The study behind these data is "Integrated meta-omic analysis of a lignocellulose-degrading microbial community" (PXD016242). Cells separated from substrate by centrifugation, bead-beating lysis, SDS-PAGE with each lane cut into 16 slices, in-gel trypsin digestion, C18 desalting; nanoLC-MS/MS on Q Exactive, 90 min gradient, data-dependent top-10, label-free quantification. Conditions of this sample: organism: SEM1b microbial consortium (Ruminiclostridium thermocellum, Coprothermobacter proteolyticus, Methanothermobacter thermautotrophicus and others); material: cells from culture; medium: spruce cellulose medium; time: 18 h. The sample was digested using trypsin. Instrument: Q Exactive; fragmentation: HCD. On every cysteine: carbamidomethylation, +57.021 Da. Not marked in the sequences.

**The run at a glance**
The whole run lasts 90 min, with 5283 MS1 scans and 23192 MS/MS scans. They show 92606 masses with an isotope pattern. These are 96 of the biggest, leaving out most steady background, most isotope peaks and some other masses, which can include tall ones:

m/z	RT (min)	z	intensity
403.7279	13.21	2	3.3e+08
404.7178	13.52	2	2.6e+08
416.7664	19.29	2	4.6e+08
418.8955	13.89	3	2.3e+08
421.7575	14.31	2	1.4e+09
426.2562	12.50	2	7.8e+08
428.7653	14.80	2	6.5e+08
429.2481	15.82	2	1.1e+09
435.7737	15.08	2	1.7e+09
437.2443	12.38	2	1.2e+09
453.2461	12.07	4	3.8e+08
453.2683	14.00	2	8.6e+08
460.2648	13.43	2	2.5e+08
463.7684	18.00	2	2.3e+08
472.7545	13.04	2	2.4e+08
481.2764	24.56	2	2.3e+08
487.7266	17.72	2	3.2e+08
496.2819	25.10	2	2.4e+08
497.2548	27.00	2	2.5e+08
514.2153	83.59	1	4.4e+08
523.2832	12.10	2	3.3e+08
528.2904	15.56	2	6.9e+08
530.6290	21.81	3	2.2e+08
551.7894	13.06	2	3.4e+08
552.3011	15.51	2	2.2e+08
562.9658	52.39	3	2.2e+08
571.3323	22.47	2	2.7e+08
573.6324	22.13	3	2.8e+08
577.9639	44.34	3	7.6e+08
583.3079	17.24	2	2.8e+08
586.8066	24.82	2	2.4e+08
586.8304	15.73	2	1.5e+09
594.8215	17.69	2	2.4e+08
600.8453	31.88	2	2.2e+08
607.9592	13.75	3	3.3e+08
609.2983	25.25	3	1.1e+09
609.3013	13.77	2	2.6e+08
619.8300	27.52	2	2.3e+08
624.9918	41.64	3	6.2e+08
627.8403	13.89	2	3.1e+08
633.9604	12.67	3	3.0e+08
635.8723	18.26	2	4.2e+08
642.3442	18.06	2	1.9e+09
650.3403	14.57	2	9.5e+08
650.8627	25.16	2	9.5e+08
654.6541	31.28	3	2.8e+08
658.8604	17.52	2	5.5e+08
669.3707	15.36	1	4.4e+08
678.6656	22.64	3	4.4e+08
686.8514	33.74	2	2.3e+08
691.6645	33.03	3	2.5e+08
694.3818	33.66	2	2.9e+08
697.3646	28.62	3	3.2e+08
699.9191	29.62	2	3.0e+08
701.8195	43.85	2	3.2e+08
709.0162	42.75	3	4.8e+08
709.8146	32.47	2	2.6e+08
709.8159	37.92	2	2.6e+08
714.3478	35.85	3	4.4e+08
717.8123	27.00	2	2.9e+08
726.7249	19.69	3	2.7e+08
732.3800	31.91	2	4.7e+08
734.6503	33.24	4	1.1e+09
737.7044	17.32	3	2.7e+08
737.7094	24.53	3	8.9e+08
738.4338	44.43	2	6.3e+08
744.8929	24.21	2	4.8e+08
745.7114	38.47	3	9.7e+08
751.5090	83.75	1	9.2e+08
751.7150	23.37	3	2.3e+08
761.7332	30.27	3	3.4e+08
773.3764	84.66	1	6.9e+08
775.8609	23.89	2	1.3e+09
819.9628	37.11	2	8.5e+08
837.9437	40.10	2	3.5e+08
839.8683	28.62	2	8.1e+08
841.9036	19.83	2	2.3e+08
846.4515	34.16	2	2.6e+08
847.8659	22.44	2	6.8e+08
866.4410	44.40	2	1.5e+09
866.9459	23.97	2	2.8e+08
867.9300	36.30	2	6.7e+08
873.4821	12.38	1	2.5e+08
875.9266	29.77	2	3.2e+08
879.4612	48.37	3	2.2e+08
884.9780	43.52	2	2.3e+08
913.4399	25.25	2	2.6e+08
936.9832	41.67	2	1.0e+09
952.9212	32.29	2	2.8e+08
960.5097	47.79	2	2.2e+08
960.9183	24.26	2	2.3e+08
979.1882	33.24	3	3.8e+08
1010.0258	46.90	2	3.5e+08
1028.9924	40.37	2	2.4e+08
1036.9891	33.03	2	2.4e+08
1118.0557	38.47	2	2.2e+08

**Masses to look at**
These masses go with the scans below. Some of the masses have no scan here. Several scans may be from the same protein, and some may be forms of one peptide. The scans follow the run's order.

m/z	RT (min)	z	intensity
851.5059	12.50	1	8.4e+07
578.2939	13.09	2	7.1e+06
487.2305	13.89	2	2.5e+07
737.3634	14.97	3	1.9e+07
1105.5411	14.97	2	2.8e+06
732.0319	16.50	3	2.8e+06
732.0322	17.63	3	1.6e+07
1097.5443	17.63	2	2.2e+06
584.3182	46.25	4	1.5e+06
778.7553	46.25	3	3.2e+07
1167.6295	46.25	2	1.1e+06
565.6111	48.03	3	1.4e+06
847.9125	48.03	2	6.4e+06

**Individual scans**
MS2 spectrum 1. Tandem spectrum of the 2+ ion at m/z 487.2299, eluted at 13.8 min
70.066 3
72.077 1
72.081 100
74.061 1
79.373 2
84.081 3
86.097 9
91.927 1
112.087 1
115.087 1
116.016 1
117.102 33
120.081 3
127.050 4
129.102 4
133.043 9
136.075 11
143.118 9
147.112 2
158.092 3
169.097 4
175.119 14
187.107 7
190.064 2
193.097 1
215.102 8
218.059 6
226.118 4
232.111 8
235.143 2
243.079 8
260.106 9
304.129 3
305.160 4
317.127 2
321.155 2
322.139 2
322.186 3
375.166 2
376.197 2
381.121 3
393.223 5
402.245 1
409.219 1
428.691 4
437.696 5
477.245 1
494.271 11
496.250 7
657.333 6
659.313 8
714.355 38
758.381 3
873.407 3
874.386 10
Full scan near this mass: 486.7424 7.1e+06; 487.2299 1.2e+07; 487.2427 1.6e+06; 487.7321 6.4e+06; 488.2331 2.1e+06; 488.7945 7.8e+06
Ranked matches: {"VCGYTAFR": 0.99}
From: M18 family aminopeptidase (lap, B5Y7J5, Coprothermobacter proteolyticus)
Interpreted peaks: 175.12: y1; 322.19: y2; 393.22: y3; 494.27: y4; 657.33: y5; 714.36: y6; 874.39: y7; 437.70: y7++; 260.11: b2; 317.13: b3; 158.09: y1-NH3; 305.16: y2-NH3; 376.20: y3-NH3; 477.25: y4-NH3; 428.69: y7-H2O++; 232.11: a2; 190.06: int. CG-CO; 218.06: int. CG; 304.13: int. GYT-H2O; 322.14: int. GYT; 381.12: int. CGY; 72.08: imm(V); 74.06: imm(T); 112.09: imm(R-NH3); 120.08: imm(F); 133.04: imm(C(cam)); 136.08: imm(Y)

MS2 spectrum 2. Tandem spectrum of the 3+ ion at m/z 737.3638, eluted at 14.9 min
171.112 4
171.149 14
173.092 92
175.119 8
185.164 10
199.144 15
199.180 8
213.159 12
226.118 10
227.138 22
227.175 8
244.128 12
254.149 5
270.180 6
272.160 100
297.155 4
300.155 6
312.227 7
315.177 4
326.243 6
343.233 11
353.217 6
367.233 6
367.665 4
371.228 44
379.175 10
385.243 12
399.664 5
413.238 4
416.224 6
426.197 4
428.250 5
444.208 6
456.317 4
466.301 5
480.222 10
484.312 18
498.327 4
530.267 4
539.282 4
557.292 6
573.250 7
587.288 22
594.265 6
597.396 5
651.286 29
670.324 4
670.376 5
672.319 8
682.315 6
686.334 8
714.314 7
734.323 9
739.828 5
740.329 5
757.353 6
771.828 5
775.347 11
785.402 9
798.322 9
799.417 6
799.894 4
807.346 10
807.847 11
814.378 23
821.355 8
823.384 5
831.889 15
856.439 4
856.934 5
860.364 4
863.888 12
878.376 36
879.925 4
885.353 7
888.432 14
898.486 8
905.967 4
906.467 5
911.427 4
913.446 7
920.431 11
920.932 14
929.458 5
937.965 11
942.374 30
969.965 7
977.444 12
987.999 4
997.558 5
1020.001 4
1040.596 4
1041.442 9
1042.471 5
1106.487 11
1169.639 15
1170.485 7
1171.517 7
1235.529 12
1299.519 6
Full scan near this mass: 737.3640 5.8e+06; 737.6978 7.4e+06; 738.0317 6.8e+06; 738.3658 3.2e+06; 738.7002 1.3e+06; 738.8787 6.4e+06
Ranked matches: {"TAVVILADKEEVGSM[Oxidation]GNTGM[Oxidation]R": 0.99}
From: M18 family aminopeptidase (lap, B5Y7J5, Coprothermobacter proteolyticus)
Interpreted peaks: 175.12: y1; 379.18: y3; 480.22: y4; 594.27: y5; 651.29: y6; 798.32: y7; 399.66: y7++; 885.35: y8; 942.37: y9; 1041.44: y10; 1170.49: y11; 1299.52: y12; 714.31: y13++; 771.83: y14++; 807.35: y15++; 863.89: y16++; 920.43: y17++; 969.97: y18++; 173.09: b2; 272.16: b3; 371.23: b4; 484.31: b5; 597.40: b6; 1040.60: b10; 1169.64: b11; 315.18: y3-CH4SO; 416.22: y4-CH4SO; 530.27: y5-CH4SO; 587.29: y6-CH4SO; 734.32: y7-CH4SO; 367.67: y7-CH4SO++; 821.36: y8-CH4SO; 878.38: y9-CH4SO; 977.44: y10-CH4SO; 1106.49: y11-CH4SO; 1235.53: y12-CH4SO; 682.32: y13-CH4SO++; 739.83: y14-CH4SO++; 775.35: y15-CH4SO++; 831.89: y16-CH4SO++; 888.43: y17-CH4SO++; 911.43: y17-H2O++; 937.97: y18-CH4SO++; 254.15: b3-H2O; 353.22: b4-H2O; 466.30: b5-H2O; 856.93: b17-H2O++; 343.23: a4; 456.32: a5; 171.11: int. AV; 171.15: int. VV-CO; 185.16: int. VI-CO; 199.14: int. VV; 199.18: int. IL-CO; 213.16: int. VI; 227.18: int. IL; 244.13: int. DK; 270.18: int. AVV; 300.16: int. LAD; 312.23: int. VVI; 326.24: int. VIL; 413.24: int. ILAD; 428.25: int. LADK; 444.21: int. ADKE; 740.33: y14-CH4SO++ iso1; 807.85: y15++ iso1; 920.93: y17++ iso1

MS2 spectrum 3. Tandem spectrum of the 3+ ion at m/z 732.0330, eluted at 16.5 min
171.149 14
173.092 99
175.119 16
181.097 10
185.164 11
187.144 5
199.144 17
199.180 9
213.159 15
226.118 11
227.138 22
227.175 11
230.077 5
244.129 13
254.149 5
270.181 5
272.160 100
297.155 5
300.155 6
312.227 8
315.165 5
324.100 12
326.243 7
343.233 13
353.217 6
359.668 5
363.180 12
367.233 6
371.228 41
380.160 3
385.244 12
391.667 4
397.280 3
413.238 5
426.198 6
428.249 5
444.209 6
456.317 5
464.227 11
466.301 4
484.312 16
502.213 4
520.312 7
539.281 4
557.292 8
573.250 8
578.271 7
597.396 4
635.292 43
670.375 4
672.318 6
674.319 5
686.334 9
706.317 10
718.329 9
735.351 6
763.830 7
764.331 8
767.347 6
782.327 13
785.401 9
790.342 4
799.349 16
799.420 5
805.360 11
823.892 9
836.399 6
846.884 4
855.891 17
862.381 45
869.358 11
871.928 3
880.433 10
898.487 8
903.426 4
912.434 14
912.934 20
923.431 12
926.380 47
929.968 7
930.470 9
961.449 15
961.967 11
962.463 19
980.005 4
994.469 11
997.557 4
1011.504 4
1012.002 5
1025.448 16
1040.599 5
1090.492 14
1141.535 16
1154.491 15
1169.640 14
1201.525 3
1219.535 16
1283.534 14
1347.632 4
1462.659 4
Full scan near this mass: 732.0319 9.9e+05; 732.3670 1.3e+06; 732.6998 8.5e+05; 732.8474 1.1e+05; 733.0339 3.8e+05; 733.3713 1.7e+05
Compared with scan 2, this peptide measures about 15.99 Da lighter. Shared peaks include that scan's b2, b3, b4, b5, b6, b10, b11 and y1. Moved by the same mass: that scan's y3 to 363.18, y4 to 464.23, y5 to 578.27, y6 to 635.29, y7 to 782.33.
Ranked matches: {"TAVVILADKEEVGSM[Oxidation]GNTGMR": 0.99}
From: M18 family aminopeptidase (lap, B5Y7J5, Coprothermobacter proteolyticus)
Interpreted peaks: 175.12: y1; 363.18: y3; 464.23: y4; 578.27: y5; 635.29: y6; 782.33: y7; 391.67: y7++; 869.36: y8; 926.38: y9; 1025.45: y10; 1154.49: y11; 1283.53: y12; 706.32: y13++; 763.83: y14++; 799.35: y15++; 855.89: y16++; 912.43: y17++; 961.97: y18++; 1011.50: y19++; 173.09: b2; 272.16: b3; 371.23: b4; 484.31: b5; 597.40: b6; 1040.60: b10; 1169.64: b11; 718.33: y7-CH4SO; 359.67: y7-CH4SO++; 805.36: y8-CH4SO; 862.38: y9-CH4SO; 961.45: y10-CH4SO; 1090.49: y11-CH4SO; 1219.54: y12-CH4SO; 1347.63: y13-CH4SO; 674.32: y13-CH4SO++; 1462.66: y14-CH4SO; 767.35: y15-CH4SO++; 790.34: y15-H2O++; 823.89: y16-CH4SO++; 846.88: y16-H2O++; 880.43: y17-CH4SO++; 903.43: y17-H2O++; 929.97: y18-CH4SO++; 254.15: b3-H2O; 353.22: b4-H2O; 466.30: b5-H2O; 343.23: a4; 456.32: a5; 171.15: int. VV-CO; 185.16: int. VI-CO; 199.14: int. VV; 199.18: int. IL-CO; 213.16: int. VI; 227.18: int. IL; 244.13: int. DK; 270.18: int. AVV; 300.16: int. LAD; 312.23: int. VVI; 315.17: int. ADK; 326.24: int. VIL; 397.28: int. VILA; 413.24: int. ILAD; 428.25: int. LADK; 444.21: int. ADKE; 502.21: int. DKEE; 764.33: y14++ iso1; 912.93: y17++ iso1; 930.47: y18-CH4SO++ iso1; 962.46: y18++ iso1; 1012.00: y19++ iso1

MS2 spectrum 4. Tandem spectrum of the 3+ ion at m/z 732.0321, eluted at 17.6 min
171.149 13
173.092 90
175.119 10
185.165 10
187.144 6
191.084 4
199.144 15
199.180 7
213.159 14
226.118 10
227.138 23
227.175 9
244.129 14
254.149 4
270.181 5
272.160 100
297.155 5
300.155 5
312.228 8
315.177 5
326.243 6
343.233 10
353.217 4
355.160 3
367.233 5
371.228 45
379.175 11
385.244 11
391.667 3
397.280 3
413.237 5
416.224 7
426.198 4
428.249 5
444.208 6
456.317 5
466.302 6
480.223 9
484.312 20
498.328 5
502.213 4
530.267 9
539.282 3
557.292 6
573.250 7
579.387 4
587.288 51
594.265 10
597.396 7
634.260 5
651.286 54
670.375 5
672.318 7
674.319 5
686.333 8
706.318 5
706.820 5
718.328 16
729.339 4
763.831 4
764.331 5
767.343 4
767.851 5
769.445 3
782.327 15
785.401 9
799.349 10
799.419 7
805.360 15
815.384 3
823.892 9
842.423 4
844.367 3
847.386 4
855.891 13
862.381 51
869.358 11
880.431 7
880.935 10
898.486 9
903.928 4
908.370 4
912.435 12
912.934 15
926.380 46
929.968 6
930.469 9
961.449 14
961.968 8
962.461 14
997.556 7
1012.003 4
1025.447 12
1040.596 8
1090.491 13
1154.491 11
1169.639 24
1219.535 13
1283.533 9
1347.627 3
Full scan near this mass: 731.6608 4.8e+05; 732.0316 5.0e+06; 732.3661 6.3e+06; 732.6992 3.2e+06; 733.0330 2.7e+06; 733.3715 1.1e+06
Same precursor as scan 3. A modification may sit on another residue here, which would move the fragments between the two sites. Recurring here: scan 3's y11, y12, y13++, y14++, y15++, y16++, y17++ and y18++.
Ranked matches: {"TAVVILADKEEVGSMGNTGM[Oxidation]R": 0.99}
From: M18 family aminopeptidase (lap, B5Y7J5, Coprothermobacter proteolyticus)
Interpreted peaks: 175.12: y1; 379.18: y3; 480.22: y4; 594.27: y5; 651.29: y6; 782.33: y7; 391.67: y7++; 869.36: y8; 926.38: y9; 1025.45: y10; 1154.49: y11; 1283.53: y12; 706.32: y13++; 763.83: y14++; 799.35: y15++; 855.89: y16++; 912.44: y17++; 961.97: y18++; 173.09: b2; 272.16: b3; 371.23: b4; 484.31: b5; 597.40: b6; 1040.60: b10; 1169.64: b11; 315.18: y3-CH4SO; 416.22: y4-CH4SO; 530.27: y5-CH4SO; 587.29: y6-CH4SO; 634.26: y6-NH3; 718.33: y7-CH4SO; 805.36: y8-CH4SO; 862.38: y9-CH4SO; 908.37: y9-H2O; 961.45: y10-CH4SO; 1090.49: y11-CH4SO; 1219.54: y12-CH4SO; 1347.63: y13-CH4SO; 674.32: y13-CH4SO++; 823.89: y16-CH4SO++; 847.39: y16-NH3++; 880.43: y17-CH4SO++; 903.93: y17-NH3++; 929.97: y18-CH4SO++; 254.15: b3-H2O; 353.22: b4-H2O; 466.30: b5-H2O; 579.39: b6-H2O; 343.23: a4; 456.32: a5; 171.15: int. VV-CO; 185.17: int. VI-CO; 199.14: int. VV; 199.18: int. IL-CO; 213.16: int. VI; 227.18: int. IL; 244.13: int. DK; 270.18: int. AVV; 300.16: int. LAD; 312.23: int. VVI; 326.24: int. VIL; 397.28: int. VILA; 413.24: int. ILAD; 428.25: int. LADK; 444.21: int. ADKE; 502.21: int. DKEE; 706.82: y13++ iso1; 764.33: y14++ iso1; 880.94: y17-CH4SO++ iso1; 912.93: y17++ iso1; 930.47: y18-CH4SO++ iso1; 962.46: y10-CH4SO iso1

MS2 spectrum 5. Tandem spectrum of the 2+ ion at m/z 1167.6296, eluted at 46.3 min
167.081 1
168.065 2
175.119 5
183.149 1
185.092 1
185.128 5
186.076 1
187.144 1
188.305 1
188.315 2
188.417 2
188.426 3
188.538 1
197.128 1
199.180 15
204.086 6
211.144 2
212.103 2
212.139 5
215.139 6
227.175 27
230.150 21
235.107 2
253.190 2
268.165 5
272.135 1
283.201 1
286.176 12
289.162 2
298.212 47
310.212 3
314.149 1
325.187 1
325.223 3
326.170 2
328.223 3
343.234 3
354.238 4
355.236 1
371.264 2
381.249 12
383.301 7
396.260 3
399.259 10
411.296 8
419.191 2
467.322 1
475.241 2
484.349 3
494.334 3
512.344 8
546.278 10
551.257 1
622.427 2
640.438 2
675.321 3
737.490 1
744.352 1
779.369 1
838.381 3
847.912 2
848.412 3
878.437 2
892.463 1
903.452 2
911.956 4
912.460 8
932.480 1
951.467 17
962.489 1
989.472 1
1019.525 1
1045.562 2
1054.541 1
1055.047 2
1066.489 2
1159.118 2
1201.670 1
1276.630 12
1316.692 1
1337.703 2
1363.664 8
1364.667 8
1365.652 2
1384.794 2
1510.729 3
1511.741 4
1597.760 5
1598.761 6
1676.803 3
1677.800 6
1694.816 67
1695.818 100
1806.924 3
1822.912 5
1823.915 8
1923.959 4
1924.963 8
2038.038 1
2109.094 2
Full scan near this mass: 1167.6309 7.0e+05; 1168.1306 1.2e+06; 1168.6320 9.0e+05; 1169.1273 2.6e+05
Ranked matches: {"LIALTKPSFSPLDLYEAWNR": 0.99}
From: M18 family aminopeptidase (lap, B5Y7J5, Coprothermobacter proteolyticus)
Interpreted peaks: 175.12: y1; 289.16: y2; 475.24: y3; 546.28: y4; 675.32: y5; 838.38: y6; 951.47: y7; 1066.49: y8; 1276.63: y10; 1363.66: y11; 1510.73: y12; 1597.76: y13; 1694.82: y14; 847.91: y14++; 1822.91: y15; 911.96: y15++; 1923.96: y16; 962.49: y16++; 1054.54: y18++; 227.18: b2; 298.21: b3; 411.30: b4; 512.34: b5; 640.44: b6; 737.49: b7; 272.14: y2-NH3; 1676.80: y14-H2O; 1677.80: y14-NH3; 903.45: y15-NH3++; 494.33: b5-H2O; 622.43: b6-H2O; 199.18: a2; 383.30: a4; 484.35: a5; 1159.12: p-NH3++; 167.08: int. PS-H2O; 183.15: int. PL-CO; 185.09: int. PS; 185.13: int. IA; 187.14: int. LT-CO; 197.13: int. LT-H2O; 211.14: int. PL; 212.14: int. TK-H2O; 215.14: int. LT; 230.15: int. TK; 235.11: int. SF; 268.17: int. ALT-H2O; 286.18: int. ALT; 325.22: int. LTK-H2O; 326.17: int. PLD; 343.23: int. LTK; 399.26: int. IALT; 419.19: int. PSFS; 848.41: y14++ iso1; 912.46: y15++ iso1; 1055.05: y18++ iso1; 1364.67: y11 iso1; 1511.74: y12 iso1; 1598.76: y13 iso1; 1695.82: y14 iso1; 1823.92: y15 iso1; 1924.96: y16 iso1

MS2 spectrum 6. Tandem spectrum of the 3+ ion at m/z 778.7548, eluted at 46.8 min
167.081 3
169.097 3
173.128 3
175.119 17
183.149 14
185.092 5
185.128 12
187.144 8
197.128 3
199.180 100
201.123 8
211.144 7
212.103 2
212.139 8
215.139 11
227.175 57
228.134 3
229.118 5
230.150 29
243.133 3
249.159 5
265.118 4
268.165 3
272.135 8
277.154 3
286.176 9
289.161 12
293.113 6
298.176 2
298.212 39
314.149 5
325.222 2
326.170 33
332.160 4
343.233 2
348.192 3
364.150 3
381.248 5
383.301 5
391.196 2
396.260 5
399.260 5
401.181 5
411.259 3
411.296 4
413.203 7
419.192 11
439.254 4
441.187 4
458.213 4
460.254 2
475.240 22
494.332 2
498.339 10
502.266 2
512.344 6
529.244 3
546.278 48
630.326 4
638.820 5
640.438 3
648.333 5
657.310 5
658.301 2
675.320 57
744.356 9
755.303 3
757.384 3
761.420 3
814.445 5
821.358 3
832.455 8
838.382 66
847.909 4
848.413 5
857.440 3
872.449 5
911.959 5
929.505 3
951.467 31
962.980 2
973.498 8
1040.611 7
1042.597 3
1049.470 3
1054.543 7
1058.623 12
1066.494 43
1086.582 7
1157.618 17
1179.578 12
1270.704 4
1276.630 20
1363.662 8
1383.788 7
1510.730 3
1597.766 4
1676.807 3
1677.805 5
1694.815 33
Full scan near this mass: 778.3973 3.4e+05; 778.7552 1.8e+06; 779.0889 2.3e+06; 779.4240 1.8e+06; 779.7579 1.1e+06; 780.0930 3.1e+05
The same neutral mass as scan 5, in a different charge state and at about the same time. Shared peaks include that scan's y10, y11, y12, y13, y14, y14++, y15++ and y18++.
Ranked matches: {"LIALTKPSFSPLDLYEAWNR": 0.99}
From: M18 family aminopeptidase (lap, B5Y7J5, Coprothermobacter proteolyticus)
Interpreted peaks: 175.12: y1; 289.16: y2; 475.24: y3; 546.28: y4; 675.32: y5; 838.38: y6; 951.47: y7; 1066.49: y8; 1179.58: y9; 1276.63: y10; 638.82: y10++; 1363.66: y11; 1510.73: y12; 1597.77: y13; 1694.82: y14; 847.91: y14++; 911.96: y15++; 1054.54: y18++; 227.18: b2; 298.21: b3; 411.30: b4; 512.34: b5; 640.44: b6; 1058.62: b10; 1383.79: b13; 272.14: y2-NH3; 458.21: y3-NH3; 657.31: y5-H2O; 821.36: y6-NH3; 1049.47: y8-NH3; 1676.81: y14-H2O; 494.33: b5-H2O; 1040.61: b10-H2O; 199.18: a2; 383.30: a4; 167.08: int. PS-H2O; 183.15: int. PL-CO; 185.09: int. PS; 185.13: int. IA; 187.14: int. LT-CO; 197.13: int. LT-H2O; 201.12: int. LD-CO; 211.14: int. PL; 212.14: int. TK-H2O; 215.14: int. LT; 229.12: int. LD; 230.15: int. TK; 249.16: int. LY-CO; 265.12: int. YE-CO; 268.17: int. ALT-H2O; 277.15: int. LY; 286.18: int. ALT; 293.11: int. YE; 298.18: int. SPL; 314.15: int. PSF-H2O; 325.22: int. LTK-H2O; 326.17: int. PLD; 332.16: int. PSF; 343.23: int. LTK; 364.15: int. YEA; 399.26: int. IALT; 413.20: int. SPLD; 419.19: int. PSFS; 439.25: int. PLDL; 460.25: int. KPSF; 848.41: y14++ iso1

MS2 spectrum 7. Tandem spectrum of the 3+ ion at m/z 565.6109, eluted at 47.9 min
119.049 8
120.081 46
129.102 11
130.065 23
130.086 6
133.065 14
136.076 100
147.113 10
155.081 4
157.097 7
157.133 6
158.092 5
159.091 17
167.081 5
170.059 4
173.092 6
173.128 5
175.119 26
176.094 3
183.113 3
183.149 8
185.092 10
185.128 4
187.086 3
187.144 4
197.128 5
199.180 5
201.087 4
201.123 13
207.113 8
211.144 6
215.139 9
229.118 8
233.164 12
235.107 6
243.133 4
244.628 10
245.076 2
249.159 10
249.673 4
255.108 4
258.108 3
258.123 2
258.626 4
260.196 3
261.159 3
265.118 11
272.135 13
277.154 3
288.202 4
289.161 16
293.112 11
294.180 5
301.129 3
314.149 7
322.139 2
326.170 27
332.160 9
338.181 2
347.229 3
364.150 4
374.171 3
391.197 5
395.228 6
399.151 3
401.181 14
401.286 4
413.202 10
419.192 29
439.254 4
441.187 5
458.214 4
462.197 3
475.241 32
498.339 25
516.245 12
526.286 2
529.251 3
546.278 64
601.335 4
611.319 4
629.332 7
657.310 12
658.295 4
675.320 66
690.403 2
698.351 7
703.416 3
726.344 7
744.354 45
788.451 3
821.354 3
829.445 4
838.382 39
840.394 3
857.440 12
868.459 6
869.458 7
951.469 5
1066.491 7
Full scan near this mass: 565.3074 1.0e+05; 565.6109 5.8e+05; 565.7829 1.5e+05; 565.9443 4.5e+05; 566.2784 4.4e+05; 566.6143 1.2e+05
Relative to scan 6, this peptide measures about 639.43 Da lighter. Recurring here: that scan's y1, y2, y3, y4, y5, y6, y7 and y8. Shifted by that mass: that scan's b10 to 419.19 (b4 here), b13 to 744.35 (b7 here).
Ranked matches: {"PSFSPLDLYEAWNR": 0.99}
From: M18 family aminopeptidase (lap, B5Y7J5, Coprothermobacter proteolyticus)
Interpreted peaks: 175.12: y1; 289.16: y2; 475.24: y3; 546.28: y4; 675.32: y5; 838.38: y6; 951.47: y7; 1066.49: y8; 185.09: b2; 332.16: b3; 419.19: b4; 516.25: b5; 629.33: b6; 744.35: b7; 857.44: b8; 158.09: y1-NH3; 272.14: y2-NH3; 458.21: y3-NH3; 529.25: y4-NH3; 657.31: y5-H2O; 658.30: y5-NH3; 821.35: y6-NH3; 167.08: b2-H2O; 314.15: b3-H2O; 401.18: b4-H2O; 611.32: b6-H2O; 726.34: b7-H2O; 157.10: a2; 391.20: a4; 601.34: a6; 829.45: a8; 173.09: int. EA-CO; 183.15: int. PL-CO; 201.09: int. EA; 201.12: int. LD-CO; 207.11: int. SF-CO; 211.14: int. PL; 229.12: int. LD; 235.11: int. SF; 249.16: int. LY-CO; 258.12: int. AW; 265.12: int. YE-CO; 277.15: int. LY; 293.11: int. YE; 301.13: int. WN; 322.14: int. SFS; 326.17: int. PLD; 364.15: int. YEA; 413.20: int. SPLD; 439.25: int. PLDL; 120.08: imm(F); 136.08: imm(Y); 159.09: imm(W)

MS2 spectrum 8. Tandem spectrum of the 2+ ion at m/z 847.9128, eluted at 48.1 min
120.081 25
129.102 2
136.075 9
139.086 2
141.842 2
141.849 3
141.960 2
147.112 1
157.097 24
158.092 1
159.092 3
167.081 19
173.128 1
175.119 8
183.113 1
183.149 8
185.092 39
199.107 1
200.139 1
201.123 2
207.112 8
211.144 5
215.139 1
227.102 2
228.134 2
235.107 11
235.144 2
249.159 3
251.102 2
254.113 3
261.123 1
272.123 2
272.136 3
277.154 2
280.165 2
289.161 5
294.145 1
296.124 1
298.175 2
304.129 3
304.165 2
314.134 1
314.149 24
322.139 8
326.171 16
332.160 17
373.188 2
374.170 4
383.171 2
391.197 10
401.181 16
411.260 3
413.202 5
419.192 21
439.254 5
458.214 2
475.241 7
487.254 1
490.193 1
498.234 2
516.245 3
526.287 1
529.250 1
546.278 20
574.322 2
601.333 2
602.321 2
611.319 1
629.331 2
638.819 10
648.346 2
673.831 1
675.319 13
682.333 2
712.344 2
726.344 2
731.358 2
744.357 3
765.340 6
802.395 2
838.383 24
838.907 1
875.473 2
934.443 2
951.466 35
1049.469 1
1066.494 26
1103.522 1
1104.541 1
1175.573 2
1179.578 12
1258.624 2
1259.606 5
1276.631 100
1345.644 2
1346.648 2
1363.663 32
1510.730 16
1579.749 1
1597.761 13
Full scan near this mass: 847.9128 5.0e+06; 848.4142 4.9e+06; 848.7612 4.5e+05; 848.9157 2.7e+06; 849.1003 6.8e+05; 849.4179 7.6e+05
Same neutral mass as scan 7, in a different charge state and at about the same time. The peaks in common include scan 7's y1, y2, y3, y4, y5, y6, y7 and y8.
Ranked matches: {"PSFSPLDLYEAWNR": 0.99}
From: M18 family aminopeptidase (lap, B5Y7J5, Coprothermobacter proteolyticus)
Interpreted peaks: 175.12: y1; 289.16: y2; 475.24: y3; 546.28: y4; 675.32: y5; 838.38: y6; 951.47: y7; 1066.49: y8; 1179.58: y9; 1276.63: y10; 638.82: y10++; 1363.66: y11; 682.33: y11++; 1510.73: y12; 1597.76: y13; 185.09: b2; 332.16: b3; 419.19: b4; 516.25: b5; 629.33: b6; 744.36: b7; 158.09: y1-NH3; 272.14: y2-NH3; 458.21: y3-NH3; 529.25: y4-NH3; 934.44: y7-NH3; 1049.47: y8-NH3; 1258.62: y10-H2O; 1259.61: y10-NH3; 1345.64: y11-H2O; 1346.65: y11-NH3; 1579.75: y13-H2O; 167.08: b2-H2O; 314.15: b3-H2O; 401.18: b4-H2O; 498.23: b5-H2O; 611.32: b6-H2O; 726.34: b7-H2O; 157.10: a2; 304.17: a3; 391.20: a4; 601.33: a6; 838.91: p-H2O++; 183.15: int. PL-CO; 207.11: int. SF-CO; 211.14: int. PL; 235.11: int. SF; 249.16: int. LY-CO; 277.15: int. LY; 280.17: int. SPL-H2O; 298.18: int. SPL; 304.13: int. SFS-H2O; 322.14: int. SFS; 326.17: int. PLD; 413.20: int. SPLD; 439.25: int. PLDL; 602.32: int. PLDLY; 731.36: int. PLDLYE; 120.08: imm(F); 136.08: imm(Y); 159.09: imm(W)

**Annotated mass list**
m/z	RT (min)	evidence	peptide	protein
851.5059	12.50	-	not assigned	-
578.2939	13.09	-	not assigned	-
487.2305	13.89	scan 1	VCGYTAFR	lap
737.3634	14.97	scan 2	TAVVILADKEEVGSM[Oxidation]GNTGM[Oxidation]R	lap
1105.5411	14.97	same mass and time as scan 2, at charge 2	TAVVILADKEEVGSM[Oxidation]GNTGM[Oxidation]R	lap
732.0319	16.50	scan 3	TAVVILADKEEVGSM[Oxidation]GNTGMR	lap
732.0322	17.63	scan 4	TAVVILADKEEVGSMGNTGM[Oxidation]R	lap
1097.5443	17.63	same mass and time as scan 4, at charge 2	TAVVILADKEEVGSMGNTGM[Oxidation]R	lap
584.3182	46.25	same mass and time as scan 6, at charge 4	LIALTKPSFSPLDLYEAWNR	lap
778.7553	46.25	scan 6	LIALTKPSFSPLDLYEAWNR	lap
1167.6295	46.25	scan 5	LIALTKPSFSPLDLYEAWNR	lap
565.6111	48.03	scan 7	PSFSPLDLYEAWNR	lap
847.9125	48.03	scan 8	PSFSPLDLYEAWNR	lap

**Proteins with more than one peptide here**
- Scans 1, 2, 3, 4, 5, 6, 7 and 8: 4 peptides of M18 family aminopeptidase (lap, B5Y7J5, Coprothermobacter proteolyticus). These scans cover residues 260-267, 279-299 and 310-329 of its 461 residues.